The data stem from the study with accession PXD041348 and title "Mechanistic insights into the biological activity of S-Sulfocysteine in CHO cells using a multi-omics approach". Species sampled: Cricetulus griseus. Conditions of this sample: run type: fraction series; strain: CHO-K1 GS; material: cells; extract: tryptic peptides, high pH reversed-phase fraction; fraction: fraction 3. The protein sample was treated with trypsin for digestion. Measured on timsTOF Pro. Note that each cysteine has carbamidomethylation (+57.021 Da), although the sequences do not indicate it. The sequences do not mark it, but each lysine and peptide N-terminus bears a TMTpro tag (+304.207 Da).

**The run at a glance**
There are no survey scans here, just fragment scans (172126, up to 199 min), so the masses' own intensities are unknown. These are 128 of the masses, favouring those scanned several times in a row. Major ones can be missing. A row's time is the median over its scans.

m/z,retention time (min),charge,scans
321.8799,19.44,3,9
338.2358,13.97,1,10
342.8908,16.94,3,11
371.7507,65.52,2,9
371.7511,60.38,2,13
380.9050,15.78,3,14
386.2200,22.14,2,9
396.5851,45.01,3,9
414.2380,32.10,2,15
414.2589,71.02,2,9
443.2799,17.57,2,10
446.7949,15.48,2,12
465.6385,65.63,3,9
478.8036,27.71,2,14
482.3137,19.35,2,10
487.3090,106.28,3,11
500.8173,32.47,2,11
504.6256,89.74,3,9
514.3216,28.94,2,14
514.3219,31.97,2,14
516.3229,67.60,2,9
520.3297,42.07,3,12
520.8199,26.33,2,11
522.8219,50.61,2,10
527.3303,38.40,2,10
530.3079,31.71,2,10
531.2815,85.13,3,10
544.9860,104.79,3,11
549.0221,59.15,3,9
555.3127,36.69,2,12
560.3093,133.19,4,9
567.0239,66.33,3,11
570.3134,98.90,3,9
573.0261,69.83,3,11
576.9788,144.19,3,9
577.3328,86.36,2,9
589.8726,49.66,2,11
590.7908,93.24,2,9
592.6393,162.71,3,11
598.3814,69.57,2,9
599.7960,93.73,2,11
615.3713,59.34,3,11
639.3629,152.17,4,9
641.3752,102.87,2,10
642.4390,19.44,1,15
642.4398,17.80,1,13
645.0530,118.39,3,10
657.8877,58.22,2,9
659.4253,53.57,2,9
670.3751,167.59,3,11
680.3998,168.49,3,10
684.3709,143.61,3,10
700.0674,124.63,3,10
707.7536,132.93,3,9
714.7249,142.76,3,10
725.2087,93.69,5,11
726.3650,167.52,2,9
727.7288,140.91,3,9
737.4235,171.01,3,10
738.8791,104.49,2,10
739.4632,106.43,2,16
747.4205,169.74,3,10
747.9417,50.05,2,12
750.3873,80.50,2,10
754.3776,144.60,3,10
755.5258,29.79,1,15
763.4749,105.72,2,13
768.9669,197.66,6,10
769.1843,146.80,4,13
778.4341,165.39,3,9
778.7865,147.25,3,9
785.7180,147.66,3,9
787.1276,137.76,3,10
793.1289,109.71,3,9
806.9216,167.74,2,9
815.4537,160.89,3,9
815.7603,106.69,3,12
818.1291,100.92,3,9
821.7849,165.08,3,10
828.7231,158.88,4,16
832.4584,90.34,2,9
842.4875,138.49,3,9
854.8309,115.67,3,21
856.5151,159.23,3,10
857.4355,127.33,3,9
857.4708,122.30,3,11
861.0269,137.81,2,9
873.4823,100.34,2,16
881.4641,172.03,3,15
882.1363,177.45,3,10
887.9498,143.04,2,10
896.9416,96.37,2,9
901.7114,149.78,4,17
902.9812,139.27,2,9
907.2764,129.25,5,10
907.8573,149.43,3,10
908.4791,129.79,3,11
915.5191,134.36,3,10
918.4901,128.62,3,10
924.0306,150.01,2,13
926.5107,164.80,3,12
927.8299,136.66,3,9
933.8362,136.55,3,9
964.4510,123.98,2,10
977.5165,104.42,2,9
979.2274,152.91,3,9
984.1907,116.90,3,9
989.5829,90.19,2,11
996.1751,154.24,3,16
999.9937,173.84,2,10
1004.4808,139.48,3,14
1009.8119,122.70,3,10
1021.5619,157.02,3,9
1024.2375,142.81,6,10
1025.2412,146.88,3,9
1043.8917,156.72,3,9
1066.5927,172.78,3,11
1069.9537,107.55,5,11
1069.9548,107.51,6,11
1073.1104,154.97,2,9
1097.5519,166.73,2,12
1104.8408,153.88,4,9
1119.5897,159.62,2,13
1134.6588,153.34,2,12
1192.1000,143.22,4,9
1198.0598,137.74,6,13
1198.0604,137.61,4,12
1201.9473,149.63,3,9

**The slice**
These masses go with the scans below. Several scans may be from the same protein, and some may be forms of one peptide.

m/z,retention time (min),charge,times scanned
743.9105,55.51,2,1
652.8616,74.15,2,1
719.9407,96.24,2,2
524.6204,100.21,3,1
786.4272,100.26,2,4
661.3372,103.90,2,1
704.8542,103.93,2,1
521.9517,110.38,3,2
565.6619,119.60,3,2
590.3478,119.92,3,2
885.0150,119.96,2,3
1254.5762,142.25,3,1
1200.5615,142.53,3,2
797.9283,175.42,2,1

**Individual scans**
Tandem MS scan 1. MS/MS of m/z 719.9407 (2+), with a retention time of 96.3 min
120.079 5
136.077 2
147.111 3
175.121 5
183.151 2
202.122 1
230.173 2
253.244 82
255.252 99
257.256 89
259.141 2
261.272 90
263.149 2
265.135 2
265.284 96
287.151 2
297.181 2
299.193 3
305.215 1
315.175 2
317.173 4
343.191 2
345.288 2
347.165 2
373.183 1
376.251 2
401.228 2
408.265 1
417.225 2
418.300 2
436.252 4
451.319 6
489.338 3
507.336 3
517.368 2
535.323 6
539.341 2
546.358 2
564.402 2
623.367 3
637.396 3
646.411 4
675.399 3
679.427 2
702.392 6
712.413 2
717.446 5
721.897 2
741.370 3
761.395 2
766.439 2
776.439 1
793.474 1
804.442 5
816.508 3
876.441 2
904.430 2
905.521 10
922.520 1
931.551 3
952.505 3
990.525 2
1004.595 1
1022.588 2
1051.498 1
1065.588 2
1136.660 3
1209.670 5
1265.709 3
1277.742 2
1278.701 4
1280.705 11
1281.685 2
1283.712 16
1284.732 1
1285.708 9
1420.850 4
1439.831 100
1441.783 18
Ions assigned:
y(1) +K: 451.319
y(3) +DG: 623.367
y(5) +AV: 793.474
y(6) +E: 922.520
b(1) +L: 418.300
b(2) +V: 517.368
b(3) +E: 646.411
b(4) +A: 717.446
b(5) +V: 816.508
b(6) +D: 931.551
y(5)-NH3: 776.439
tag ion: 305.215
Interpretation: LVEAVDGK
Chance of being right: 0.85
Lower-ranked matches: none found
From: procollagen galactosyltransferase (Colgalt1, A0A9J7HA85)

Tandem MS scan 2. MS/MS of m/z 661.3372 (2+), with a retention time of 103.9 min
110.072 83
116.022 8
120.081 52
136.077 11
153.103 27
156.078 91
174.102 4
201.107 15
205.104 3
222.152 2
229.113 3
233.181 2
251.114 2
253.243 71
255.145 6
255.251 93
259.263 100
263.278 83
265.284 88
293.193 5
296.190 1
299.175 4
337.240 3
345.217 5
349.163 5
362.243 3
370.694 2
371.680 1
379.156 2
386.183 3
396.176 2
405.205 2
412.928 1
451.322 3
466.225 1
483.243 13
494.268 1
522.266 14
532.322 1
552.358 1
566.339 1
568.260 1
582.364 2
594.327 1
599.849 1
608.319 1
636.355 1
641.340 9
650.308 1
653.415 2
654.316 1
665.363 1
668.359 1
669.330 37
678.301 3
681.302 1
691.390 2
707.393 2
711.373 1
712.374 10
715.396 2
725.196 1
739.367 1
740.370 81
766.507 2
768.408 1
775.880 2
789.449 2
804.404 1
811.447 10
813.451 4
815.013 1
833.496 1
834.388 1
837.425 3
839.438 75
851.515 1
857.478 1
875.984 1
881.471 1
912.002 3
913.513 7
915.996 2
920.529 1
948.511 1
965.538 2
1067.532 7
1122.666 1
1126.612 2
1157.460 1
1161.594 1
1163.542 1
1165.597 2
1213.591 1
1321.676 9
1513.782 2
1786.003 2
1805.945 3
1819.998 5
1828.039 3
Ions assigned:
y(1) +H: 156.078
y(2) +V: 255.145
y(3) +M: 386.183
y(4) +P: 483.243
b(1) +G: 362.243
b(2) +C: 522.266
b(3) +F: 669.330
b(4) +A: 740.370
b(5) +V: 839.438
b(7) +PM: 1067.532
a(2): 494.268
a(3): 641.340
a(4): 712.374
a(5): 811.447
prec: 1321.676
immonium H: 110.072
immonium F: 120.081
Interpretation: GCFAVPMVH
Chance of being right: 0.99
Lower-ranked matches: none found
From: procollagen galactosyltransferase (Colgalt1, A0A9J7HA85)

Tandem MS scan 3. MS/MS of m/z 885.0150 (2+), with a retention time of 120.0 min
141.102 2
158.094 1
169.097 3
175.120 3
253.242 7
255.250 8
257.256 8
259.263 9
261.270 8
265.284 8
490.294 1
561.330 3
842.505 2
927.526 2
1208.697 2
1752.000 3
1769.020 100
Ions assigned:
y(1) +R: 175.120
y(9): 927.526
y(12) +PAL: 1208.697
b(2) +NA: 490.294
b(3) +A: 561.330
b(6) +PAL: 842.505
y(1)-NH3: 158.094
prec: 1769.020
Interpretation: NAAPALPATLGALER
Chance of being right: 0.90
Lower-ranked matches: none found
From: procollagen galactosyltransferase (Colgalt1, A0A9J7HA85)

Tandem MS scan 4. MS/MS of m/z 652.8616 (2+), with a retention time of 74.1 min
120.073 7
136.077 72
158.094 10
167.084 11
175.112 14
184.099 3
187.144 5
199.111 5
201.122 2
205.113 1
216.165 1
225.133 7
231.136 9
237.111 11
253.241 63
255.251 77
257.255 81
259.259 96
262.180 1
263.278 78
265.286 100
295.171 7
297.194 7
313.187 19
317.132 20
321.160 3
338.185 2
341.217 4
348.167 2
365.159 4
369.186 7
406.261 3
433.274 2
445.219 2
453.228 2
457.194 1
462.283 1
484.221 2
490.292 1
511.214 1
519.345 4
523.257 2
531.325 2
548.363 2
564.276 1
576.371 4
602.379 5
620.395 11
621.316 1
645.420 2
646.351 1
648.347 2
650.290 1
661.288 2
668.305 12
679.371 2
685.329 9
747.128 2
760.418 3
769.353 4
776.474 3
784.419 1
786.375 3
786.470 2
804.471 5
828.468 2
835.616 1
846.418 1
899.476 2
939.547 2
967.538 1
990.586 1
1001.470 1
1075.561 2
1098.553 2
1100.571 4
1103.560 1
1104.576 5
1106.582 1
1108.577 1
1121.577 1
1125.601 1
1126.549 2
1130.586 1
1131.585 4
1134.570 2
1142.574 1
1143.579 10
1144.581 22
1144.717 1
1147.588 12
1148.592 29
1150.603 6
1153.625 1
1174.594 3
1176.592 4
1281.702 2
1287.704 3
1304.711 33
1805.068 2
Ions assigned:
y(2) +YR: 338.185
y(5) +PSY: 685.329
y(6) +T: 786.375
y(7) +L: 899.476
b(1) +T: 406.261
b(2) +L: 519.345
b(3) +T: 620.395
b(5) +PS: 804.471
b(6) +Y: 967.538
b(7) +Y: 1130.586
y(1)-NH3: 158.094
y(2)-NH3: 321.160
y(3)-NH3: 484.221
y(5)-NH3: 668.305
y(6)-NH3: 769.353
b(3)-H2O: 602.379
b(5)-H2O: 786.470
a(6): 939.547
prec: 1304.711
immonium Y: 136.077
Interpretation: TLTPSYYR
Chance of being right: 0.90
Lower-ranked matches: none found
From: Ras-related protein Rab-18 (H671_3g11319, A0A061I5P2)

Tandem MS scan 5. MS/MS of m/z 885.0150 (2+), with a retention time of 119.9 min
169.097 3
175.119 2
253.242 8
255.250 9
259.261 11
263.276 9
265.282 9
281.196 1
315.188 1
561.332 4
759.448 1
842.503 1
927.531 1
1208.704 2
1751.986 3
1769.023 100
Same precursor as scan 3 and at about the same time. Recurring here: that scan's b(3), b(6), y(1), y(9) and y(12).
Ions assigned:
y(1) +R: 175.119
y(7): 759.448
y(9) +PA: 927.531
y(12) +PAL: 1208.704
b(3) +NAA: 561.332
b(6) +PAL: 842.503
prec: 1769.023
Interpretation: NAAPALPATLGALER
Chance of being right: 0.90
Lower-ranked matches: none found
From: procollagen galactosyltransferase (Colgalt1, A0A9J7HA85)

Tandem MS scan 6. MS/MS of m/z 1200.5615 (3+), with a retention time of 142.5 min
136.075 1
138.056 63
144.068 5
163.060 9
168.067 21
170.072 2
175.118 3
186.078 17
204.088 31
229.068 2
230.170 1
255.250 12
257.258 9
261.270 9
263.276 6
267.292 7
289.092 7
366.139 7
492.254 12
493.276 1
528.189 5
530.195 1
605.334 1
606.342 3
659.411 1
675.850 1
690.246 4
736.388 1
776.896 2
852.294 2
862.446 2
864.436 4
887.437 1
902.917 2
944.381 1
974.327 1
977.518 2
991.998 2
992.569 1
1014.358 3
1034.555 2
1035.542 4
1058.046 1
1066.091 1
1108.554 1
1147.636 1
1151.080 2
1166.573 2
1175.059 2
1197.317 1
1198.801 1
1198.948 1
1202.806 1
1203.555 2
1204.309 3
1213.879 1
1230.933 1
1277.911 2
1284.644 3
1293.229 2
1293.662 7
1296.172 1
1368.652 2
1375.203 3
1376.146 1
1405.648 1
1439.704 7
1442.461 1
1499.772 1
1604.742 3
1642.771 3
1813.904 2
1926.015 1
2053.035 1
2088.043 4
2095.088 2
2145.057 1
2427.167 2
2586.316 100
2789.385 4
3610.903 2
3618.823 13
Ions assigned:
y(1) +R: 175.118
y(4) +PGY: 492.254
y(5) +L: 605.334
y(6) +M: 736.388
y(7) +Q: 864.436
y(8) +I: 977.518
y(9) +G: 1034.555
y(10) +L: 1147.636
ox HexNAc fragment: 138.056
ox HexNAc fragment: 144.068
ox HexNAc-2H2O: 168.067
ox HexNAc-H2O: 186.078
ox HexNAc: 204.088
ox HexHexNAc: 366.139
ox Hex2HexNAc: 528.189
Y1 2+: 1293.662
Y1: 2586.316
Y2: 2789.385
immonium Y: 136.075
Interpretation: AMN(HexNAc2Hex5)TSQVEALGIQMLPGYR
Chance of being right: 0.90
Lower-ranked matches: none found
From: procollagen galactosyltransferase (Colgalt1, A0A9J7HA85)

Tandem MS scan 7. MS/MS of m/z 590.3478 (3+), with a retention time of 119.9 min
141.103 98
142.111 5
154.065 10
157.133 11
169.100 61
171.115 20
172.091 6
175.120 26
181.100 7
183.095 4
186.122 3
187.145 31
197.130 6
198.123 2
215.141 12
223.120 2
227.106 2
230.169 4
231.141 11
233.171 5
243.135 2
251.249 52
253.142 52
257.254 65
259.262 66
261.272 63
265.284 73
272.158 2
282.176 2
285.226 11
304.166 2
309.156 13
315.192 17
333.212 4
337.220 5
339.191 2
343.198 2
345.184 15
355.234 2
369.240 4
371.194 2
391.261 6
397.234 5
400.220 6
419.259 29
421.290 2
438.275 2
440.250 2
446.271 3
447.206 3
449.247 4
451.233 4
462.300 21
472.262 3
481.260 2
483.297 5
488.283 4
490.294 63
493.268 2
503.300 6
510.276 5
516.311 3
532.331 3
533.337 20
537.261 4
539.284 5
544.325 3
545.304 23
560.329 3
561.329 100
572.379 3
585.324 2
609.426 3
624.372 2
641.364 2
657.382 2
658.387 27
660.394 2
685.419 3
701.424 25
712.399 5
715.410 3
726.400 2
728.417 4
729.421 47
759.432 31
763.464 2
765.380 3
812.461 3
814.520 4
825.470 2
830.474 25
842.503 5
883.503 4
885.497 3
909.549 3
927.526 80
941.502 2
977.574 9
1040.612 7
Same neutral mass as scan 3, in a different charge state and at about the same time. The peaks in common include that scan's b(2), b(3), b(6), y(1) and y(9).
Ions assigned:
y(1) +R: 175.120
y(2) +E: 304.166
y(4) +AL: 488.283
y(5) +G: 545.304
y(7) +TL: 759.432
y(8) +A: 830.474
y(9) +P: 927.526
y(10) +L: 1040.612
b(1) +N: 419.259
b(2) +A: 490.294
b(3) +A: 561.329
b(4) +P: 658.387
b(5) +A: 729.421
b(6) +L: 842.503
y(3)-NH3: 400.220
y(8)-H2O: 812.461
b(4)-NH3: 641.364
b(5)-NH3: 712.399
b(6)-NH3: 825.470
a(1): 391.261
a(2): 462.300
a(3): 533.337
a(5): 701.424
TLG internal: 272.158
ATLG internal: 343.198
LGAL internal: 355.234
GALE internal: 371.194
PATLG internal: 440.250
Interpretation: NAAPALPATLGALER
Chance of being right: 0.99
Lower-ranked matches: none found
From: procollagen galactosyltransferase (Colgalt1, A0A9J7HA85)

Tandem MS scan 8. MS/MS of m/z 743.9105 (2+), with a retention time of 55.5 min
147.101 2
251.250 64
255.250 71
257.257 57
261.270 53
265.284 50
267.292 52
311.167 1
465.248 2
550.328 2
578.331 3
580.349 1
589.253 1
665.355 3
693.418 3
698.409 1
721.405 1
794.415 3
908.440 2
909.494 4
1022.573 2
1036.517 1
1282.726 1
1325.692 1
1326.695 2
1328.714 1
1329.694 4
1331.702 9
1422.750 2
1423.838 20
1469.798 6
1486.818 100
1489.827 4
Ions assigned:
y(3) +NQK: 693.418
y(5) +SE: 909.494
y(6) +I: 1022.573
b(1) +C: 465.248
b(2) +I: 578.331
b(3) +S: 665.355
b(4) +E: 794.415
b(5) +N: 908.440
b(6) +Q: 1036.517
a(2): 550.328
prec: 1486.818
Interpretation: CISENQK
Chance of being right: 0.90
Lower-ranked matches: none found
From: Cell growth-regulating nucleolar protein (Lyar, G3GWE6)

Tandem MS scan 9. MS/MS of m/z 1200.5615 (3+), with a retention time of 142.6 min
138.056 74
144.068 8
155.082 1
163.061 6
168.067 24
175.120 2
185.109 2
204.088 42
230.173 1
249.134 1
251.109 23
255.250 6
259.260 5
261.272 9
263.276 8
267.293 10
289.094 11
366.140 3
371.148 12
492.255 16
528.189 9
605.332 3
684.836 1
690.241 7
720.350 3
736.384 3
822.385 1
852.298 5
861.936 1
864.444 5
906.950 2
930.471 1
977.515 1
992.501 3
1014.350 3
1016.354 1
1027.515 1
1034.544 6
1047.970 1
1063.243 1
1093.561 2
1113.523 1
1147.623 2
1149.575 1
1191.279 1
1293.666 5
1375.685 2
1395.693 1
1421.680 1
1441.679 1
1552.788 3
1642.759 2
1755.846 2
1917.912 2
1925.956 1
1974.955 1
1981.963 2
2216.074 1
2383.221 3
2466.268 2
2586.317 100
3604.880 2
Ions assigned:
y(1) +R: 175.120
y(4) +PGY: 492.255
y(5) +L: 605.332
y(6) +M: 736.384
y(7) +Q: 864.444
y(8) +I: 977.515
y(9) +G: 1034.544
y(10) +L: 1147.623
y(17)-NH3 2+: 930.471
ox HexNAc fragment: 138.056
ox HexNAc fragment: 144.068
ox HexNAc-2H2O: 168.067
ox HexNAc: 204.088
ox HexHexNAc: 366.140
ox Hex2HexNAc: 528.189
Y1 2+: 1293.666
Y0: 2383.221
Y1: 2586.317
PG internal: 155.082
Interpretation: AMN(HexNAc2Hex5)TSQVEALGIQMLPGYR
Chance of being right: 0.90
Lower-ranked matches: none found
From: procollagen galactosyltransferase (Colgalt1, A0A9J7HA85)

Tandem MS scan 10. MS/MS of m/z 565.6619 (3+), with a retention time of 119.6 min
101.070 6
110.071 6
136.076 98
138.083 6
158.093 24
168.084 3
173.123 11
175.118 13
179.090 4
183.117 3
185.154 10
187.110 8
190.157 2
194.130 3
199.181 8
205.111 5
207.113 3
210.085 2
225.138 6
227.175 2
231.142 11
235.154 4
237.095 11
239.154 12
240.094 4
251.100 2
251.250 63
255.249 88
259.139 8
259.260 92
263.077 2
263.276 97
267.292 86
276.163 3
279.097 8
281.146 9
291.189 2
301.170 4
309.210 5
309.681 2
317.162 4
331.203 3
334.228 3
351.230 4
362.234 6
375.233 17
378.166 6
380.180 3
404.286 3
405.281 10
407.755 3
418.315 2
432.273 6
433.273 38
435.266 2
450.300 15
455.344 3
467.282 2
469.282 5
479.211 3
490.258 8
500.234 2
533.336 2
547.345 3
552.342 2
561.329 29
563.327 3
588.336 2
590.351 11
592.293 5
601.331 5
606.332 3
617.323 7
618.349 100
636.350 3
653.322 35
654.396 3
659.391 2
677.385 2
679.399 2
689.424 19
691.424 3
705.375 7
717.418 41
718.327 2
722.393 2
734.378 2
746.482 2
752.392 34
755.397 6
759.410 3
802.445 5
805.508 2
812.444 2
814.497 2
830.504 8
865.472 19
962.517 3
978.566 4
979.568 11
Ions assigned:
y(1) +R: 175.118
y(2) +T: 276.163
y(3) +V: 375.233
y(4) +D: 490.258
y(5) +Y: 653.322
y(6) +V: 752.392
y(7) +L: 865.472
y(8) +I: 978.566
b(1) +G: 362.234
b(2) +A: 433.273
b(3) +Q: 561.329
b(4) +G: 618.349
b(5) +V: 717.418
b(6) +I: 830.504
y(1)-NH3: 158.093
y(2)-NH3: 259.139
y(6)-H2O: 734.378
a(2): 405.281
a(3): 533.336
a(4): 590.351
a(5): 689.424
VYD internal: 378.166
YDVT internal: 479.211
immonium Q: 101.070
immonium Y: 136.076
Interpretation: GAQGVILVYDVTR
Chance of being right: 0.99
Lower-ranked matches: none found
From: Ras-related protein Rab-18 (H671_3g11319, A0A061I5P2)

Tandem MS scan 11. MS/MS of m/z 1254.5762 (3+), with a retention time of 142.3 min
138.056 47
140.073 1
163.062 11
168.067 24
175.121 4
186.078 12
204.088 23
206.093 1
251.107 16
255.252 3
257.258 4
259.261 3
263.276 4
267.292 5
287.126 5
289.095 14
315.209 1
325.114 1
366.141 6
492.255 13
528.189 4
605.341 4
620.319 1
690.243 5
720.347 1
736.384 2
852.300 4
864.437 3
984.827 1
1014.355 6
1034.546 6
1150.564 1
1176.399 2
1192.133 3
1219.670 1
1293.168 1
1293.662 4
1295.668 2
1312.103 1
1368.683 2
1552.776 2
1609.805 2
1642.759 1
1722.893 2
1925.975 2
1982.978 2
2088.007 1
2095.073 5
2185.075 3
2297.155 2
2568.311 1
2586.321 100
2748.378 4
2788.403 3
Ions assigned:
y(1) +R: 175.121
y(4) +PGY: 492.255
y(5) +L: 605.341
y(6) +M: 736.384
y(7) +Q: 864.437
y(9) +GI: 1034.546
ox HexNAc fragment: 138.056
ox HexNAc-2H2O: 168.067
ox HexNAc-H2O: 186.078
ox HexNAc: 204.088
ox HexHexNAc: 366.141
ox Hex2HexNAc: 528.189
Y0 2+: 1192.133
Y1 2+: 1293.662
Y1: 2586.321
Interpretation: AMN(HexNAc2Hex6)TSQVEALGIQMLPGYR
Chance of being right: 0.90
Lower-ranked matches: none found
From: procollagen galactosyltransferase (Colgalt1, A0A9J7HA85)

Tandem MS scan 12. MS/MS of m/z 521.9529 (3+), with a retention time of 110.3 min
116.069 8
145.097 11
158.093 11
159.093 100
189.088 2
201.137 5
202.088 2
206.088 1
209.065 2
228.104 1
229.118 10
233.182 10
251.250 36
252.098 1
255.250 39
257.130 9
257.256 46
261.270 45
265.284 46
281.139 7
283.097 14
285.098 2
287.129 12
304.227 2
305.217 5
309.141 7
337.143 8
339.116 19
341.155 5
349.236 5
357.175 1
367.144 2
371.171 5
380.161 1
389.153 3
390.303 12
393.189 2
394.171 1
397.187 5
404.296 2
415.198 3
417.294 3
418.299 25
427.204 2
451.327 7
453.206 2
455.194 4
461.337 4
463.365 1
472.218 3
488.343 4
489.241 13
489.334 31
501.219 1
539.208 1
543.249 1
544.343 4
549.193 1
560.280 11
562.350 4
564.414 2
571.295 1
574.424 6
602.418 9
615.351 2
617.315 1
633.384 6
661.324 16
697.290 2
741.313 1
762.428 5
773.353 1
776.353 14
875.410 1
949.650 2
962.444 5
Ions assigned:
y(4): 489.241
y(5) +A: 560.280
y(6) +T: 661.324
y(7) +D: 776.353
y(8) +W: 962.444
b(1) +L: 418.299
b(2) +A: 489.334
b(3) +I: 602.418
y(1)-NH3: 158.093
y(3)-NH3: 415.198
y(4)-NH3: 472.218
y(5)-NH3: 543.249
y(7)-NH3 2+: 380.161
a(1): 390.303
a(2): 461.337
a(3): 574.424
immonium W: 159.093
tag ion: 305.217
Interpretation: LAIWDTAGQER
Chance of being right: 0.99
Lower-ranked matches: none found
From: Ras-related protein Rab-18 (H671_3g11319, A0A061I5P2)

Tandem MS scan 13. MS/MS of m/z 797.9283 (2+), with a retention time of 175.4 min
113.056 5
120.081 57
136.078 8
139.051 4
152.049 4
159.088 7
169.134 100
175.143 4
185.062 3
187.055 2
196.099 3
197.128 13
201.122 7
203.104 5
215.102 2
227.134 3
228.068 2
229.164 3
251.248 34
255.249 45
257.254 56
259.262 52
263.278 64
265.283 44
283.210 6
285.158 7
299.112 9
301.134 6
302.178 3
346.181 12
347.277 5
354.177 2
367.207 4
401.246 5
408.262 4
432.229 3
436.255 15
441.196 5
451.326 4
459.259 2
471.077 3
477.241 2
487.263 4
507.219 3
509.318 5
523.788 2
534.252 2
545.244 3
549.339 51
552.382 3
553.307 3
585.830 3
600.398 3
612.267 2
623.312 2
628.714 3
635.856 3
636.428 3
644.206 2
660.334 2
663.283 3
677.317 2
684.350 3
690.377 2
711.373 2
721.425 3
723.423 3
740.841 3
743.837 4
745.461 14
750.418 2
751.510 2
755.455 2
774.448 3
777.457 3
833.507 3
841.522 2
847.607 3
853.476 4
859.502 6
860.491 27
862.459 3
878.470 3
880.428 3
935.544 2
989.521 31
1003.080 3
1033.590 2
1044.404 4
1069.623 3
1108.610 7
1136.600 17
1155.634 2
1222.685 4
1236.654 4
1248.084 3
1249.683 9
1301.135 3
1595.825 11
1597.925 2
Ions assigned:
y(3) +PVM: 346.181
y(4) +L: 459.259
b(1) +M: 436.255
b(2) +L: 549.339
b(4) +PV: 745.461
b(5) +D: 860.491
b(6) +E: 989.521
b(7) +F: 1136.600
b(8) +L: 1249.683
a(1): 408.262
a(7): 1108.610
PVDE internal: 441.196
immonium F: 120.081
Interpretation: MLPVDEFLPVM
Chance of being right: 0.99
Lower-ranked matches: none found
From: procollagen galactosyltransferase (Colgalt1, A0A9J7HA85)

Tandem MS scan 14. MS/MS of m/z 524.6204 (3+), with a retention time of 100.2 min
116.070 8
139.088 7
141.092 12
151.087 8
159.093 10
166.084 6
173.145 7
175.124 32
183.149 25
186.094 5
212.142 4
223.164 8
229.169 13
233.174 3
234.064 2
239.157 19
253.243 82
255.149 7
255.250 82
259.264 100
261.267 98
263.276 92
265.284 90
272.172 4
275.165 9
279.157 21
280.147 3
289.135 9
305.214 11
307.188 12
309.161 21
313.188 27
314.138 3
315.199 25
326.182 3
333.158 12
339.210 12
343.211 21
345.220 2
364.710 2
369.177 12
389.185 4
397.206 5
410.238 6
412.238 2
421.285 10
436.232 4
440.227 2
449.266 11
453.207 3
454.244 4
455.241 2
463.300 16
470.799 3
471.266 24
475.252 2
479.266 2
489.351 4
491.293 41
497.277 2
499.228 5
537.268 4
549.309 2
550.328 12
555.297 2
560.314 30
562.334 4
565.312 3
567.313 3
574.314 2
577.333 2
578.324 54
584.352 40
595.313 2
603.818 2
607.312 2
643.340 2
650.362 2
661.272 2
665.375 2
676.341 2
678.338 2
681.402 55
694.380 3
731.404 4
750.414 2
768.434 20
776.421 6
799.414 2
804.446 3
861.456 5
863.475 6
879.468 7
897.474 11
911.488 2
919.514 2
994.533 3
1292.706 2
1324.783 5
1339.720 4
Ions assigned:
y(2) +PR: 272.172
y(3) +A: 343.211
y(4) +Q: 471.266
y(5) +L: 584.352
y(6) +P: 681.402
y(7) +S: 768.434
y(8) +E: 897.474
y(9) +P: 994.533
b(1) +W: 491.293
b(2) +S: 578.324
y(2)-NH3: 255.149
y(3)-NH3: 326.182
y(4)-NH3: 454.244
y(7)-H2O: 750.414
y(8)-H2O: 879.468
b(2)-H2O: 560.314
a(1): 463.300
a(2): 550.328
LQA internal: 313.188
PLQA internal: 410.238
immonium W: 159.093
tag ion: 305.214
Interpretation: WSPESPLQAPR
Chance of being right: 0.99
Lower-ranked matches: none found
From: procollagen galactosyltransferase (Colgalt1, A0A9J7HA85)

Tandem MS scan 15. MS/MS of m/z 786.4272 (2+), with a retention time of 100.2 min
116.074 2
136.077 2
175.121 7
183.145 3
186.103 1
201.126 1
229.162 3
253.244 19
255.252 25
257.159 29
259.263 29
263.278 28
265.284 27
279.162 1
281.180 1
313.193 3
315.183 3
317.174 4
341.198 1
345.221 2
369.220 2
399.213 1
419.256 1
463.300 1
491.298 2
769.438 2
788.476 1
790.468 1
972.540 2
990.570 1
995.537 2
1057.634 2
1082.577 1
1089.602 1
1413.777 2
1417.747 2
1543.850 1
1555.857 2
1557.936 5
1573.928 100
Ions assigned:
y(1) +R: 175.121
b(1) +W: 491.298
a(1): 463.300
Interpretation: WSPESPLQAPR
Chance of being right: 0.60
Lower-ranked matches: none found
From: procollagen galactosyltransferase (Colgalt1, A0A9J7HA85), if the peptide is right

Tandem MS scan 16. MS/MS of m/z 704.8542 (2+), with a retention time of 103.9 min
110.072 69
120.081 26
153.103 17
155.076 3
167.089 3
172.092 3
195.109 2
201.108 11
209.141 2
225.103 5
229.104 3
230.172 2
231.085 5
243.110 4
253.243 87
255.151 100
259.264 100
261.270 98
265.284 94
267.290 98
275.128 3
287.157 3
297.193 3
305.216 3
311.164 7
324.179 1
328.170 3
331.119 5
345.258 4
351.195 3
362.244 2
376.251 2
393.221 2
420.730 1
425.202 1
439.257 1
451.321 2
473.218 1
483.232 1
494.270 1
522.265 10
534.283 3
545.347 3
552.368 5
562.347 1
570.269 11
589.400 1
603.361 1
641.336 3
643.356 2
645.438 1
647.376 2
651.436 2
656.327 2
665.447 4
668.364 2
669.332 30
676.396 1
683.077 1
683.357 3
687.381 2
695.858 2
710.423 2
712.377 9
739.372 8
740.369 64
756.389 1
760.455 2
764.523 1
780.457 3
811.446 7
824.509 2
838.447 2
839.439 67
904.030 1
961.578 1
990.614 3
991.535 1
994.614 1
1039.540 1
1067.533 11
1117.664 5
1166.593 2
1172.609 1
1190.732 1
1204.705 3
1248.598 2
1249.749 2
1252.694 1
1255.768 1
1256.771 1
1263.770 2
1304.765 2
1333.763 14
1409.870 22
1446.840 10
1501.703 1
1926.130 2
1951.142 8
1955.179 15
Relative to scan 2, this peptide measures about 87.03 Da heavier. Shared peaks include that scan's b(2), b(3), b(4), b(5) and b(7). Moved by the same mass: scan 2's y(1) to 243.110 (y(2) here), y(3) to 473.218 (y(4) here), y(4) to 570.269 (y(5) here).
Ions assigned:
y(2) +HS: 243.110
y(4) +MV: 473.218
y(5) +P: 570.269
b(2) +GC: 522.265
b(3) +F: 669.332
b(4) +A: 740.369
b(5) +V: 839.439
b(7) +PM: 1067.533
b(8) +V: 1166.593
a(2): 494.270
a(3): 641.336
a(4): 712.377
a(5): 811.446
a(7): 1039.540
VPM internal: 328.170
immonium H: 110.072
immonium F: 120.081
tag ion: 305.216
Interpretation: GCFAVPMVHS
Chance of being right: 0.98
Lower-ranked matches: none found
From: procollagen galactosyltransferase (Colgalt1, A0A9J7HA85)

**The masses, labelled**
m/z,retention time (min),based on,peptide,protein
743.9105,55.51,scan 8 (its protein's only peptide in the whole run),CISENQK,Lyar (rests on one peptide)
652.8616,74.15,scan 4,TLTPSYYR,Ras-related protein Rab-18 (A0A061I5P2)
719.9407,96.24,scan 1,LVEAVDGK,Colgalt1
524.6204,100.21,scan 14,WSPESPLQAPR,Colgalt1
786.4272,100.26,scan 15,WSPESPLQAPR (uncertain),"Colgalt1, if the peptide is right"
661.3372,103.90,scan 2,GCFAVPMVH,Colgalt1
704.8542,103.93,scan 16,GCFAVPMVHS,Colgalt1
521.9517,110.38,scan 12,LAIWDTAGQER,Ras-related protein Rab-18 (A0A061I5P2)
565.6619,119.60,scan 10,GAQGVILVYDVTR,Ras-related protein Rab-18 (A0A061I5P2)
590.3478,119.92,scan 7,NAAPALPATLGALER,Colgalt1
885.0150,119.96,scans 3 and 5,NAAPALPATLGALER,Colgalt1
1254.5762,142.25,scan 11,AMN(HexNAc2Hex6)TSQVEALGIQMLPGYR,Colgalt1
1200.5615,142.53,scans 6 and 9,AMN(HexNAc2Hex5)TSQVEALGIQMLPGYR,Colgalt1
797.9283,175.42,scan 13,MLPVDEFLPVM,Colgalt1

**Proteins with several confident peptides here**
- Scans 1, 2, 3, 5, 6, 7, 9, 11, 13, 14 and 16: 7 peptides of procollagen galactosyltransferase (Colgalt1, A0A9J7HA85). These scans cover residues 37-47, 56-70, 221-230, 365-391 and 512-522 of its 616 residues. Scan 15 may belong here too.
- Scans 4, 10 and 12: 3 peptides of Ras-related protein Rab-18 (H671_3g11319, A0A061I5P2). These scans cover residues 59-69 and 72-92 of its 261 residues.